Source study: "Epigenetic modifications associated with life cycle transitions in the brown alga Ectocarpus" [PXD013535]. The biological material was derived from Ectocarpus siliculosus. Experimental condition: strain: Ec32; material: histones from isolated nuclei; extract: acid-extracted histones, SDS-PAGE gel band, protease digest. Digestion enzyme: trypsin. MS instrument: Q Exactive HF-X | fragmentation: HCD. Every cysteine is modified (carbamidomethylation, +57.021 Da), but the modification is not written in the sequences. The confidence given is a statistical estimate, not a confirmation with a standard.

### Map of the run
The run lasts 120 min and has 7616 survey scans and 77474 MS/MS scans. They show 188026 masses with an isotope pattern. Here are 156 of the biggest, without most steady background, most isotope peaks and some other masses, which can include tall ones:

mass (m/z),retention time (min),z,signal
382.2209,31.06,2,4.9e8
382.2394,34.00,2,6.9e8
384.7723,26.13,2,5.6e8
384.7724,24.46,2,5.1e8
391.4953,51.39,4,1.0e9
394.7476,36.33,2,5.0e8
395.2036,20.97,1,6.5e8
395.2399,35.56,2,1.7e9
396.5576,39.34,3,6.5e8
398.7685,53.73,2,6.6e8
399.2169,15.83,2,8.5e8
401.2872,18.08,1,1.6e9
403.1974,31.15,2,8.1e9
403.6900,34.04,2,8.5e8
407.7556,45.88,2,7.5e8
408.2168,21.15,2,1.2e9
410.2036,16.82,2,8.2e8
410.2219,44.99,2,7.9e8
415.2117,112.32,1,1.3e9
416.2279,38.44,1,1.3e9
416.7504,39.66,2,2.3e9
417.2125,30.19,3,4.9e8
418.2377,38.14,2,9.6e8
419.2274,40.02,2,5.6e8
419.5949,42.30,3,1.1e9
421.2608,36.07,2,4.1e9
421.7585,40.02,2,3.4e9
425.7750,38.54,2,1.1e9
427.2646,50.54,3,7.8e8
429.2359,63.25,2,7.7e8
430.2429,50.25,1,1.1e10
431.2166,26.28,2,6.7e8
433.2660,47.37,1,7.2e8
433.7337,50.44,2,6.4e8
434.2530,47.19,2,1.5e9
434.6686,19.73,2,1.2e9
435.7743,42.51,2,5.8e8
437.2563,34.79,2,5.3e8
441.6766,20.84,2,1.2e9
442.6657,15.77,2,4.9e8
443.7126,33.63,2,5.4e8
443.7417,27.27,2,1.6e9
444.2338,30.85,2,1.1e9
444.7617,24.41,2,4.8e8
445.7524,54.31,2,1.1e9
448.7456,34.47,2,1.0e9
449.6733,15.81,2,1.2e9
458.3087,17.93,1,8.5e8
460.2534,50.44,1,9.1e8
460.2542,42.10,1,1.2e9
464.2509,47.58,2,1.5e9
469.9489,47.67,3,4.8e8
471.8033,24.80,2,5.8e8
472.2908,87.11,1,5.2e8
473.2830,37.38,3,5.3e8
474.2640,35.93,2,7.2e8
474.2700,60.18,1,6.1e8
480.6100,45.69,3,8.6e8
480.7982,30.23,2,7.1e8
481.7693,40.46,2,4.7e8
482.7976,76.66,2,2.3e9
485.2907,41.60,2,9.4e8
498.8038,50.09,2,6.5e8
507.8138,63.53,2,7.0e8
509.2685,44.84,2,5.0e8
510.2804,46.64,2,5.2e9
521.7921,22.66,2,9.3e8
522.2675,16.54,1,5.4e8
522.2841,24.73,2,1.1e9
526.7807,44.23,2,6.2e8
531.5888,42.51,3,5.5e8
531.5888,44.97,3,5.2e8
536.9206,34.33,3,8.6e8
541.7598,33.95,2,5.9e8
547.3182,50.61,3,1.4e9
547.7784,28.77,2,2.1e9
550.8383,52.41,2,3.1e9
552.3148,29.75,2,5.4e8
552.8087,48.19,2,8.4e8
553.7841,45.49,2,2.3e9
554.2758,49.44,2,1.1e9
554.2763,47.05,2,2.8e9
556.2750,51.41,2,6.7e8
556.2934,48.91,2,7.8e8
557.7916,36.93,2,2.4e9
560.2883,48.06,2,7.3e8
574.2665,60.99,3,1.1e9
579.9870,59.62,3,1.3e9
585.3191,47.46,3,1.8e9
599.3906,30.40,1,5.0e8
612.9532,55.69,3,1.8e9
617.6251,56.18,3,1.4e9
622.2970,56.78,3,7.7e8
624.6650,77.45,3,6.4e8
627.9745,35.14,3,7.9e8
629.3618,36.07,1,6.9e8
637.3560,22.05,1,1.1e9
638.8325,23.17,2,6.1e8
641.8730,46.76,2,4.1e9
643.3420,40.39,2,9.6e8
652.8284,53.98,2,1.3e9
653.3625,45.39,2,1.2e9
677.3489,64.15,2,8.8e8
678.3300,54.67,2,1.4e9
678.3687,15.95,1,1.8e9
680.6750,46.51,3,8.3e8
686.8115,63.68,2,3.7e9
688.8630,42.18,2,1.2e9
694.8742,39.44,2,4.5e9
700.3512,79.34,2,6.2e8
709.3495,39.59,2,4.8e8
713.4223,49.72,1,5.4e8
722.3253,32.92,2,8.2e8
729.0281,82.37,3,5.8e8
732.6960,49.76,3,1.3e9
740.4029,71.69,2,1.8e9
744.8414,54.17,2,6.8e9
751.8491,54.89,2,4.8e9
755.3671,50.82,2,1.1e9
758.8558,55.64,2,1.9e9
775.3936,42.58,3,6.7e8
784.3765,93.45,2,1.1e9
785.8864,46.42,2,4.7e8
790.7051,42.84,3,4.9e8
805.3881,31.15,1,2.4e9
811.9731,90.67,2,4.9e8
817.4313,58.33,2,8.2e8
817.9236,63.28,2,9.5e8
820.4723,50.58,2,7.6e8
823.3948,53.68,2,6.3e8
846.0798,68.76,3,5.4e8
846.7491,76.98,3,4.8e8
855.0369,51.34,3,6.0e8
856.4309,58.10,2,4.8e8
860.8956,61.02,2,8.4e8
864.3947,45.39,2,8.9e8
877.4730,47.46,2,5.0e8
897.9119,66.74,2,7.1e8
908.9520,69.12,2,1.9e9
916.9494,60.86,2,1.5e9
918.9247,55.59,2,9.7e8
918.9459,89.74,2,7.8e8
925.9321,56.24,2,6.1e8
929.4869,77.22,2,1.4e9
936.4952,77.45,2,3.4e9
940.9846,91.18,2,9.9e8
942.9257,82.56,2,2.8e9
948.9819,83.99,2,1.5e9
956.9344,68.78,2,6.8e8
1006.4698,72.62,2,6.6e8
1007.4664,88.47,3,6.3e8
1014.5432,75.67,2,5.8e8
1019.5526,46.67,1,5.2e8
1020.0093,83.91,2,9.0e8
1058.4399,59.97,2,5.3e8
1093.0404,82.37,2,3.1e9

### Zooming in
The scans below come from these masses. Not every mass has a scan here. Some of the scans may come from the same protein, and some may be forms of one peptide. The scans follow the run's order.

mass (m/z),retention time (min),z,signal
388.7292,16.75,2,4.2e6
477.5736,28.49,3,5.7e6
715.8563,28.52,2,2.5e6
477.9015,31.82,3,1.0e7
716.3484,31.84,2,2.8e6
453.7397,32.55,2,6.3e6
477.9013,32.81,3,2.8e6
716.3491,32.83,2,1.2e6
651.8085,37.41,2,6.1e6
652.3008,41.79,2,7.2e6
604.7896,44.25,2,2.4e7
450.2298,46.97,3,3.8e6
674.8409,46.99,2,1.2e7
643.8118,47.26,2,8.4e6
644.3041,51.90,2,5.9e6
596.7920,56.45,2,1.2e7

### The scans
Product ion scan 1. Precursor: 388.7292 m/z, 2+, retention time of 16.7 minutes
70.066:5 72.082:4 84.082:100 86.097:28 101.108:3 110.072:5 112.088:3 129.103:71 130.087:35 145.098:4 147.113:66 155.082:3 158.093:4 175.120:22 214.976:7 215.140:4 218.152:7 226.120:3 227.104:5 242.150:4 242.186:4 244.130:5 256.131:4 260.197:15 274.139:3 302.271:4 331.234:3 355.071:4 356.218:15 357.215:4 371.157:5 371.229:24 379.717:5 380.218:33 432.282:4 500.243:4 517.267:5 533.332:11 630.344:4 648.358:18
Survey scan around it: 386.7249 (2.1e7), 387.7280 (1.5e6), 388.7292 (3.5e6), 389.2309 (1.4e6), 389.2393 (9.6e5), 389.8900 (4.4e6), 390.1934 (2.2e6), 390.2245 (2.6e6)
Candidate: KDTTALK
Match probability: 99%
Lower-ranked matches: none
Protein: Uncharacterized protein (Esi_0000_0006, D8LAS7)
Labelled peaks:
mz,ion
147.113,y1+
260.197,y2+
331.234,y3+
432.282,y4+
533.332,y5+
648.358,y6+
244.130,b2+
517.267,b5+
630.344,b6+
129.103,y1-H2O+
130.087,y1-NH3+
242.186,y2-H2O+
226.120,b2-H2O+
227.104,b2-NH3+
500.243,b5-NH3+
101.108,a1+
380.218,prec-NH3++
256.131,internal TTA-H2O
274.139,internal TTA
84.082,imm(K-NH3)
86.097,imm(L/I)

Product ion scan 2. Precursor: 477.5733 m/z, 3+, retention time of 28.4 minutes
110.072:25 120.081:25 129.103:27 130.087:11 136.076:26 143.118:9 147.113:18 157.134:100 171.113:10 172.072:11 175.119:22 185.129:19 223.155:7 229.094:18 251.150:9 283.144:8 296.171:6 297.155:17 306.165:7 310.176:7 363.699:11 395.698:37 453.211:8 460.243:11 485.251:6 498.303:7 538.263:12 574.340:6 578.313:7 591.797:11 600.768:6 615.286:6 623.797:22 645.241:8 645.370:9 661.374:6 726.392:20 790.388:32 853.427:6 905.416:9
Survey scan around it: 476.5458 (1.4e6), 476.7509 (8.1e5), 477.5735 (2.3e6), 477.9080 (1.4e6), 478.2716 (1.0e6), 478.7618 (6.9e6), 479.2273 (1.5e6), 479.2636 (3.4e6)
Candidate: AIGNGLDPDQM(ox)RK
Match probability: 99%
Lower-ranked matches: none
Protein: Uncharacterized protein (Esi_0000_0006, D8LAS7)
Labelled peaks:
mz,ion
147.113,y1+
578.313,y4+
790.388,y6+
395.698,y6++
905.416,y7+
453.211,y7++
538.263,y9++
623.797,y11++
185.129,b2+
129.103,y1-H2O+
130.087,y1-NH3+
726.392,y6-CH4SO+
363.699,y6-CH4SO++
591.797,y11-CH4SO++
615.286,y11-NH3++
157.134,a2+
143.118,internal IG-CO
171.113,internal IG
172.072,internal GN
229.094,internal GNG

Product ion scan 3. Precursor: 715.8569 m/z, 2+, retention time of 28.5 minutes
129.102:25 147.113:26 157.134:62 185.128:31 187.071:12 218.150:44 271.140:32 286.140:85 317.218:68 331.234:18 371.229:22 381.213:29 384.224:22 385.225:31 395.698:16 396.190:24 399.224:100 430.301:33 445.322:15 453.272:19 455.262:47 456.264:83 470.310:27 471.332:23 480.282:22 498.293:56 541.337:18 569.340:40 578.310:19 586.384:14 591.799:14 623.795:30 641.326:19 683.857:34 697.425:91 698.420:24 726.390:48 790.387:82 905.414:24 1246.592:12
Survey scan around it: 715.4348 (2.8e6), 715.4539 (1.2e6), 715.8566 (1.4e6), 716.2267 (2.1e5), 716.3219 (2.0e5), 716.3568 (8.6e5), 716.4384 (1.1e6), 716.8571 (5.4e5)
The same neutral mass as scan 2, in a different charge state and at about the same time. Recurring here: scan 2's b2+, y1+, y4+, y6+, y6++, y7+ and y11++.
Candidate: AIGNGLDPDQM(ox)RK
Match probability: 90%
Lower-ranked matches: none
Protein: Uncharacterized protein (Esi_0000_0006, D8LAS7)
Labelled peaks:
mz,ion
147.113,y1+
578.310,y4+
790.387,y6+
395.698,y6++
905.414,y7+
1246.592,y11+
623.795,y11++
185.128,b2+
641.326,b7+
129.102,y1-H2O+
726.390,y6-CH4SO+
591.799,y11-CH4SO++
396.190,b5-NH3+
157.134,a2+
683.857,prec-CH4SO++
286.140,internal GLD

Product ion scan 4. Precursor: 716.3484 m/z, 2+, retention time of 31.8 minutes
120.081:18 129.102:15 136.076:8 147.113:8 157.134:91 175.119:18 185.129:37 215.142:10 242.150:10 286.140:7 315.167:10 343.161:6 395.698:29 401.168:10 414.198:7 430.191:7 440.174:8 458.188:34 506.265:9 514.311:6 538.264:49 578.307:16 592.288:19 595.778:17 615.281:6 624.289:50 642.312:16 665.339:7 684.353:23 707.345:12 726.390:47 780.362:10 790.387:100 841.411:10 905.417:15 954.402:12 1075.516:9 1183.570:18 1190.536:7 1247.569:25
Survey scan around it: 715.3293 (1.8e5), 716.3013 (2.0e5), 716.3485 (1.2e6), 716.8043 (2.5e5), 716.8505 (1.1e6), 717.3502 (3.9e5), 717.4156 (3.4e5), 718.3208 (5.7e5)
Compared with scan 3, the neutral mass is about 0.98 Da heavier. Recurring here: scan 3's b2+, y1+, y4+, y6+, y6++ and y7+. Moved by the same mass, divided by the ion's charge: scan 3's b7+ to 642.312, y11+ to 1247.569, y11++ to 624.289.
Candidate: AIGN(deam)GLDPDQM(ox)RK
Match probability: 99%
Lower-ranked matches: none
Protein: Uncharacterized protein (Esi_0000_0006, D8LAS7)
Labelled peaks:
mz,ion
147.113,y1+
578.307,y4+
790.387,y6+
395.698,y6++
905.417,y7+
1075.516,y9+
538.264,y9++
595.778,y10++
1247.569,y11+
624.289,y11++
185.129,b2+
242.150,b3+
414.198,b5+
642.312,b7+
129.102,y1-H2O+
514.311,y4-CH4SO+
726.390,y6-CH4SO+
841.411,y7-CH4SO+
506.265,y9-CH4SO++
1183.570,y11-CH4SO+
592.288,y11-CH4SO++
615.281,y11-H2O++
157.134,a2+
684.353,prec-CH4SO++
707.345,prec-H2O++
286.140,internal IGN(deam)
343.161,internal IGN(deam)G
401.168,internal N(deam)GLD

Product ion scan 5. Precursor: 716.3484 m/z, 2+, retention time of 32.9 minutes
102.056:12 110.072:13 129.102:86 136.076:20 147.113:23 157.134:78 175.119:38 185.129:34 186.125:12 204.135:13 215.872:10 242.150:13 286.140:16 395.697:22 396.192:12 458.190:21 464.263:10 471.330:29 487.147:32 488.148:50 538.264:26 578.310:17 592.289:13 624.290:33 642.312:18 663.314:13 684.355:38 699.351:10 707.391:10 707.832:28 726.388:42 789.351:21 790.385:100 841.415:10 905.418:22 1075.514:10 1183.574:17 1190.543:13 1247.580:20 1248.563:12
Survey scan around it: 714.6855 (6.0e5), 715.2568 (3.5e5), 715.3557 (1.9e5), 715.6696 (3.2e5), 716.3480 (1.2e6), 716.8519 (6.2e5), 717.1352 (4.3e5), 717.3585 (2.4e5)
The same precursor as scan 4. Recurring here: that scan's y4+, y6+, y6++, y7+, y9+, y9++, y11+ and y11++.
Candidate: AIGN(deam)GLDPDQM(ox)RK
Match probability: 99%
Lower-ranked matches: none
Protein: Uncharacterized protein (Esi_0000_0006, D8LAS7)
Labelled peaks:
mz,ion
147.113,y1+
578.310,y4+
790.385,y6+
395.697,y6++
905.418,y7+
1075.514,y9+
538.264,y9++
1190.543,y10+
1247.580,y11+
624.290,y11++
185.129,b2+
242.150,b3+
642.312,b7+
129.102,y1-H2O+
726.388,y6-CH4SO+
841.415,y7-CH4SO+
1183.574,y11-CH4SO+
592.289,y11-CH4SO++
396.192,b5-H2O+
157.134,a2+
684.355,prec-CH4SO++
707.832,prec-NH3++
286.140,internal IGN(deam)

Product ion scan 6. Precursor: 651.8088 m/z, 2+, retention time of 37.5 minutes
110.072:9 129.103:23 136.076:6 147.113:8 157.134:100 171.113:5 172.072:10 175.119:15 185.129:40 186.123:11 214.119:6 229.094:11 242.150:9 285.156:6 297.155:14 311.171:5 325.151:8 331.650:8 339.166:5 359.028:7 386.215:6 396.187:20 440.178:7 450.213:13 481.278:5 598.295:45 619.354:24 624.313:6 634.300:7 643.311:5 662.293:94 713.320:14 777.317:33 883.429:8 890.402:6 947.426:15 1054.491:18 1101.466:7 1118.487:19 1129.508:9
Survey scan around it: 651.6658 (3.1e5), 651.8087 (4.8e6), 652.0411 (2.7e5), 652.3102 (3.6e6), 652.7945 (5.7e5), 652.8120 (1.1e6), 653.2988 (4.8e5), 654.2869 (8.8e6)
Against scan 2, this peptide measures about 128.10 Da lighter. Shared peaks include that scan's b2+. Moved by the same mass: scan 2's y4+ to 450.213 (y3+ here), y6+ to 662.293 (y5+ here), y7+ to 777.317 (y6+ here).
Candidate: AIGNGLDPDQM(ox)R
Match probability: 99%
Lower-ranked matches: none
Protein: Uncharacterized protein (Esi_0000_0006, D8LAS7)
Labelled peaks:
mz,ion
175.119,y1+
450.213,y3+
662.293,y5+
777.317,y6+
890.402,y7+
947.426,y8+
1118.487,y10+
185.129,b2+
242.150,b3+
386.215,y3-CH4SO+
598.295,y5-CH4SO+
713.320,y6-CH4SO+
883.429,y8-CH4SO+
1054.491,y10-CH4SO+
1101.466,y10-NH3+
339.166,b4-NH3+
396.187,b5-NH3+
157.134,a2+
171.113,internal IG
172.072,internal GN
229.094,internal GNG
285.156,internal IGN

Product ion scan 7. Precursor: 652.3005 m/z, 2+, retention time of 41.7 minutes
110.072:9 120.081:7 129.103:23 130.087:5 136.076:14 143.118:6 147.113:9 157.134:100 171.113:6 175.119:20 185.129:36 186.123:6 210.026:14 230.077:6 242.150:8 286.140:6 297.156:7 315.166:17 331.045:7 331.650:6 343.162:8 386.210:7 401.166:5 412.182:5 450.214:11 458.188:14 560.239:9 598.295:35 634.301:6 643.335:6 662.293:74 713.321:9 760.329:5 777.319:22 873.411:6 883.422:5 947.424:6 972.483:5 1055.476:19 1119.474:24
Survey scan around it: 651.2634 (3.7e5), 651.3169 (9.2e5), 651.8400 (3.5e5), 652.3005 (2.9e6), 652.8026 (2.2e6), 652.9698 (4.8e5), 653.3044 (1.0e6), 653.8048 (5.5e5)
Relative to scan 6, this peptide measures about 0.98 Da heavier. Shared peaks include that scan's b2+, b3+, y1+, y3+, y5+, y6+ and y8+. Shifted by that mass: scan 6's y10+ to 1119.474.
Candidate: AIGN(deam)GLDPDQM(ox)R
Match probability: 98%
Lower-ranked matches: none
Protein: Uncharacterized protein (Esi_0000_0006, D8LAS7)
Labelled peaks:
mz,ion
175.119,y1+
450.214,y3+
662.293,y5+
777.319,y6+
947.424,y8+
1119.474,y10+
560.239,y10++
185.129,b2+
242.150,b3+
598.295,y5-CH4SO+
713.321,y6-CH4SO+
883.422,y8-CH4SO+
1055.476,y10-CH4SO+
157.134,a2+
143.118,internal IG-CO
171.113,internal IG
230.077,internal GN(deam)G
286.140,internal IGN(deam)
343.162,internal IGN(deam)G
401.166,internal N(deam)GLD

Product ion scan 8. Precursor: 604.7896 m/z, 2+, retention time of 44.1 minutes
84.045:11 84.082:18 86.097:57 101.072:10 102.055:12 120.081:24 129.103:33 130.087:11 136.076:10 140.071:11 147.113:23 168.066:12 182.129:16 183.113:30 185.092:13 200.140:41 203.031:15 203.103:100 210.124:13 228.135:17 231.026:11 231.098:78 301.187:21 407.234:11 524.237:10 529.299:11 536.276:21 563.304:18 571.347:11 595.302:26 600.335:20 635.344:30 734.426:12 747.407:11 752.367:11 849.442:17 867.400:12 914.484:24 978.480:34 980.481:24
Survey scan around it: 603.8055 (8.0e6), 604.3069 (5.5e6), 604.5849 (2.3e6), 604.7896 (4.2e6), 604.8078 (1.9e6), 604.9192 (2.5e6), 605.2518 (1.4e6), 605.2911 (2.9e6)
Candidate: TEEDVVEM(ox)IK
Match probability: 99%
Lower-ranked matches: none
Protein: Uncharacterized protein (Esi_0000_0006, D8LAS7)
Labelled peaks:
mz,ion
147.113,y1+
407.234,y3+
536.276,y4+
635.344,y5+
849.442,y7+
978.480,y8+
231.098,b2+
129.103,y1-H2O+
130.087,y1-NH3+
571.347,y5-CH4SO+
914.484,y8-CH4SO+
203.103,a2+
84.045,imm(E-H2O)
84.082,imm(K-NH3)
86.097,imm(L/I)
102.055,imm(E)

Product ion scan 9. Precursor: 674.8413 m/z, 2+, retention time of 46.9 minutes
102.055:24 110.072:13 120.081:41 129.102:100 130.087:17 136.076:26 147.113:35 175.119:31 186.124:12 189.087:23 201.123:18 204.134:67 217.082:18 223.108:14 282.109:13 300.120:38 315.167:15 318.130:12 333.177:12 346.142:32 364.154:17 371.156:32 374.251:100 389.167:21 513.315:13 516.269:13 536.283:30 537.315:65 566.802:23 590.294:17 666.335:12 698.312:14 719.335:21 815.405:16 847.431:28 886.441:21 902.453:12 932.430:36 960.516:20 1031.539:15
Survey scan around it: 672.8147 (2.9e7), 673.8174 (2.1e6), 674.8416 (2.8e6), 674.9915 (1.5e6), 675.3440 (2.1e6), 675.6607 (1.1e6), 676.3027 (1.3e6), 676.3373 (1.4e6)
Candidate: DTTALKEWAEGK
Match probability: 99%
Lower-ranked matches: none
Protein: Uncharacterized protein (Esi_0000_0006, D8LAS7)
Labelled peaks:
mz,ion
147.113,y1+
204.134,y2+
333.177,y3+
590.294,y5+
719.335,y6+
847.431,y7+
960.516,y8+
566.802,y10++
217.082,b2+
318.130,b3+
389.167,b4+
129.102,y1-H2O+
130.087,y1-NH3+
186.124,y2-H2O+
315.167,y3-H2O+
300.120,b3-H2O+
371.156,b4-H2O+
189.087,a2+
102.055,imm(E)

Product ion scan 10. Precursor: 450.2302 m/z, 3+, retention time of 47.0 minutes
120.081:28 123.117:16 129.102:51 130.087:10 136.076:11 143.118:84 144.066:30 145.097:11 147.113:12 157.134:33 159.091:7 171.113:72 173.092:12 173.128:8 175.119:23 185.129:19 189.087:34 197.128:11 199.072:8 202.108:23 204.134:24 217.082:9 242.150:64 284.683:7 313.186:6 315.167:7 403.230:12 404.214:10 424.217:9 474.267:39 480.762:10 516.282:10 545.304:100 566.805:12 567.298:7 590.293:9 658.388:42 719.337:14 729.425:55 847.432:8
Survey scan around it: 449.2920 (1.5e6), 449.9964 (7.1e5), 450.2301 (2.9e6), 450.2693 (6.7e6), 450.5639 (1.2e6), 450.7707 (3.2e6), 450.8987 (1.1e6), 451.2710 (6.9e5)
The same neutral mass as scan 9, at another charge and at about the same time. Shared peaks include scan 9's b2+, y1+, y2+, y5+, y6+, y7+ and y10++.
Candidate: DTTALKEWAEGK
Match probability: 99%
Lower-ranked matches: none
Protein: Uncharacterized protein (Esi_0000_0006, D8LAS7)
Labelled peaks:
mz,ion
147.113,y1+
204.134,y2+
404.214,y4+
590.293,y5+
719.337,y6+
847.432,y7+
424.217,y7++
480.762,y8++
516.282,y9++
566.805,y10++
217.082,b2+
129.102,y1-H2O+
130.087,y1-NH3+
315.167,y3-H2O+
199.072,b2-H2O+
189.087,a2+
159.091,imm(W)

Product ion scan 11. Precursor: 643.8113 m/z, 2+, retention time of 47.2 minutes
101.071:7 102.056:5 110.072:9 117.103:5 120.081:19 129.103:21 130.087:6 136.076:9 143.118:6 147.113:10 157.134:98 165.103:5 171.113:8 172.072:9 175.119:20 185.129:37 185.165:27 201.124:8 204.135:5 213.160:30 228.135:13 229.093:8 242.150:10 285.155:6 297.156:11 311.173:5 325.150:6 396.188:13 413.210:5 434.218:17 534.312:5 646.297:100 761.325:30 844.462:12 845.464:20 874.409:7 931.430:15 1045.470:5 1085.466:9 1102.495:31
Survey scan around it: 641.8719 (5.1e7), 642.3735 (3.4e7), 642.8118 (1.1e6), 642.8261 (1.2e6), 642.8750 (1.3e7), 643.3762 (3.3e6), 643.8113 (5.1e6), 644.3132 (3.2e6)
Relative to scan 6, this peptide measures about 16.00 Da lighter. Recurring here: that scan's b2+, b3+ and y1+. Moved by the same mass: that scan's y3+ to 434.218, y5+ to 646.297, y6+ to 761.325, y7+ to 874.409, y8+ to 931.430.
Candidate: AIGNGLDPDQMR
Match probability: 99%
Lower-ranked matches: none
Protein: Uncharacterized protein (Esi_0000_0006, D8LAS7)
Labelled peaks:
mz,ion
175.119,y1+
434.218,y3+
646.297,y5+
761.325,y6+
874.409,y7+
931.430,y8+
1045.470,y9+
1102.495,y10+
185.129,b2+
242.150,b3+
413.210,b5+
1085.466,y10-NH3+
396.188,b5-NH3+
157.134,a2+
143.118,internal IG-CO
171.113,internal IG
172.072,internal GN
229.093,internal GNG
285.155,internal IGN
101.071,imm(Q)

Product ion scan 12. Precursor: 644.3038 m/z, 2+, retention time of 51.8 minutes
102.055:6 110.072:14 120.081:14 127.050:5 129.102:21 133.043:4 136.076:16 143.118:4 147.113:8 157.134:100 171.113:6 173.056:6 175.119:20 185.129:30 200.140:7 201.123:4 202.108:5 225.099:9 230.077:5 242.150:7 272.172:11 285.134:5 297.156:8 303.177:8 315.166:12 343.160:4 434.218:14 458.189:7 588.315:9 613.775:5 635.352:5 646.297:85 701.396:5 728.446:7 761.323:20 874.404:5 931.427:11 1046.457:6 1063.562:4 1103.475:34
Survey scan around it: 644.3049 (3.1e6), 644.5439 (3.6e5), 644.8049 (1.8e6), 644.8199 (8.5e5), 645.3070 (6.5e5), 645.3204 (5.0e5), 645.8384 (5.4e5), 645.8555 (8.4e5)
Against scan 11, the neutral mass is about 0.99 Da heavier. Shared peaks include that scan's b2+, b3+, y1+, y3+, y5+, y6+, y7+ and y8+. Moved by the same mass: that scan's y9+ to 1046.457, y10+ to 1103.475.
Candidate: AIGN(deam)GLDPDQMR
Match probability: 99%
Lower-ranked matches: none
Protein: Uncharacterized protein (Esi_0000_0006, D8LAS7)
Labelled peaks:
mz,ion
175.119,y1+
434.218,y3+
646.297,y5+
761.323,y6+
874.404,y7+
931.427,y8+
1046.457,y9+
1103.475,y10+
185.129,b2+
242.150,b3+
157.134,a2+
143.118,internal IG-CO
171.113,internal IG
173.056,internal GN(deam)
230.077,internal GN(deam)G
343.160,internal IGN(deam)G

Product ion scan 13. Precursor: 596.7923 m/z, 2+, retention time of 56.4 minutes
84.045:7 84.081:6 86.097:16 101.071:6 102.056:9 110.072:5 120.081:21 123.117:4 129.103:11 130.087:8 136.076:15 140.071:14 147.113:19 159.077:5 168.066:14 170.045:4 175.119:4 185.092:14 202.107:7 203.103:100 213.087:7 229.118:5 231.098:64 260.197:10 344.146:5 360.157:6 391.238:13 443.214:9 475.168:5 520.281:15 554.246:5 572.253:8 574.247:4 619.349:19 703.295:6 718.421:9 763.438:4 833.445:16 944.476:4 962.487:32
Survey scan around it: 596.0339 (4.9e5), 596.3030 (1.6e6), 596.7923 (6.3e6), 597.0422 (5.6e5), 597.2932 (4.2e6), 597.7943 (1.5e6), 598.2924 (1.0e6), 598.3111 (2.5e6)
Compared with scan 8, this peptide measures about 15.99 Da lighter. Shared peaks include that scan's b2+ and y1+. Moved by the same mass: that scan's y3+ to 391.238, y4+ to 520.281, y5+ to 619.349, y7+ to 833.445, y8+ to 962.487.
Candidate: TEEDVVEMIK
Match probability: 99%
Lower-ranked matches: none
Protein: Uncharacterized protein (Esi_0000_0006, D8LAS7)
Labelled peaks:
mz,ion
147.113,y1+
260.197,y2+
391.238,y3+
520.281,y4+
619.349,y5+
718.421,y6+
833.445,y7+
962.487,y8+
231.098,b2+
475.168,b4+
129.103,y1-H2O+
130.087,y1-NH3+
944.476,y8-H2O+
213.087,b2-H2O+
203.103,a2+
229.118,internal VE
344.146,internal EDV
360.157,internal VEM
443.214,internal EDVV
84.045,imm(E-H2O)
84.081,imm(K-NH3)
86.097,imm(L/I)
102.056,imm(E)

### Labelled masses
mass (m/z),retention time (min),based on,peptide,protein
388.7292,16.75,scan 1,KDTTALK,Uncharacterized protein (D8LAS7)
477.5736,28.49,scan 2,AIGNGLDPDQM(ox)RK,Uncharacterized protein (D8LAS7)
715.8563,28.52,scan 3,AIGNGLDPDQM(ox)RK,Uncharacterized protein (D8LAS7)
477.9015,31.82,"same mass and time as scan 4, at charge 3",AIGN(deam)GLDPDQM(ox)RK,Uncharacterized protein (D8LAS7)
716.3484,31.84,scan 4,AIGN(deam)GLDPDQM(ox)RK,Uncharacterized protein (D8LAS7)
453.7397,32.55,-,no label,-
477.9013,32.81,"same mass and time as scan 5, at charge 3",AIGN(deam)GLDPDQM(ox)RK,Uncharacterized protein (D8LAS7)
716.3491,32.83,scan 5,AIGN(deam)GLDPDQM(ox)RK,Uncharacterized protein (D8LAS7)
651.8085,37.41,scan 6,AIGNGLDPDQM(ox)R,Uncharacterized protein (D8LAS7)
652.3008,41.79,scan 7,AIGN(deam)GLDPDQM(ox)R,Uncharacterized protein (D8LAS7)
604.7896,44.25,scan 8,TEEDVVEM(ox)IK,Uncharacterized protein (D8LAS7)
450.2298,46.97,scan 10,DTTALKEWAEGK,Uncharacterized protein (D8LAS7)
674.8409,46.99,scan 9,DTTALKEWAEGK,Uncharacterized protein (D8LAS7)
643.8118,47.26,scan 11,AIGNGLDPDQMR,Uncharacterized protein (D8LAS7)
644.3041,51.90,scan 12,AIGN(deam)GLDPDQMR,Uncharacterized protein (D8LAS7)
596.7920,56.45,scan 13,TEEDVVEMIK,Uncharacterized protein (D8LAS7)

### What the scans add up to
- Scans 1, 2, 3, 4, 5, 6, 7, 8, 9, 10, 11, 12 and 13: 5 peptides of Uncharacterized protein (Esi_0000_0006, D8LAS7). These scans cover residues 184-218 of its 226 residues.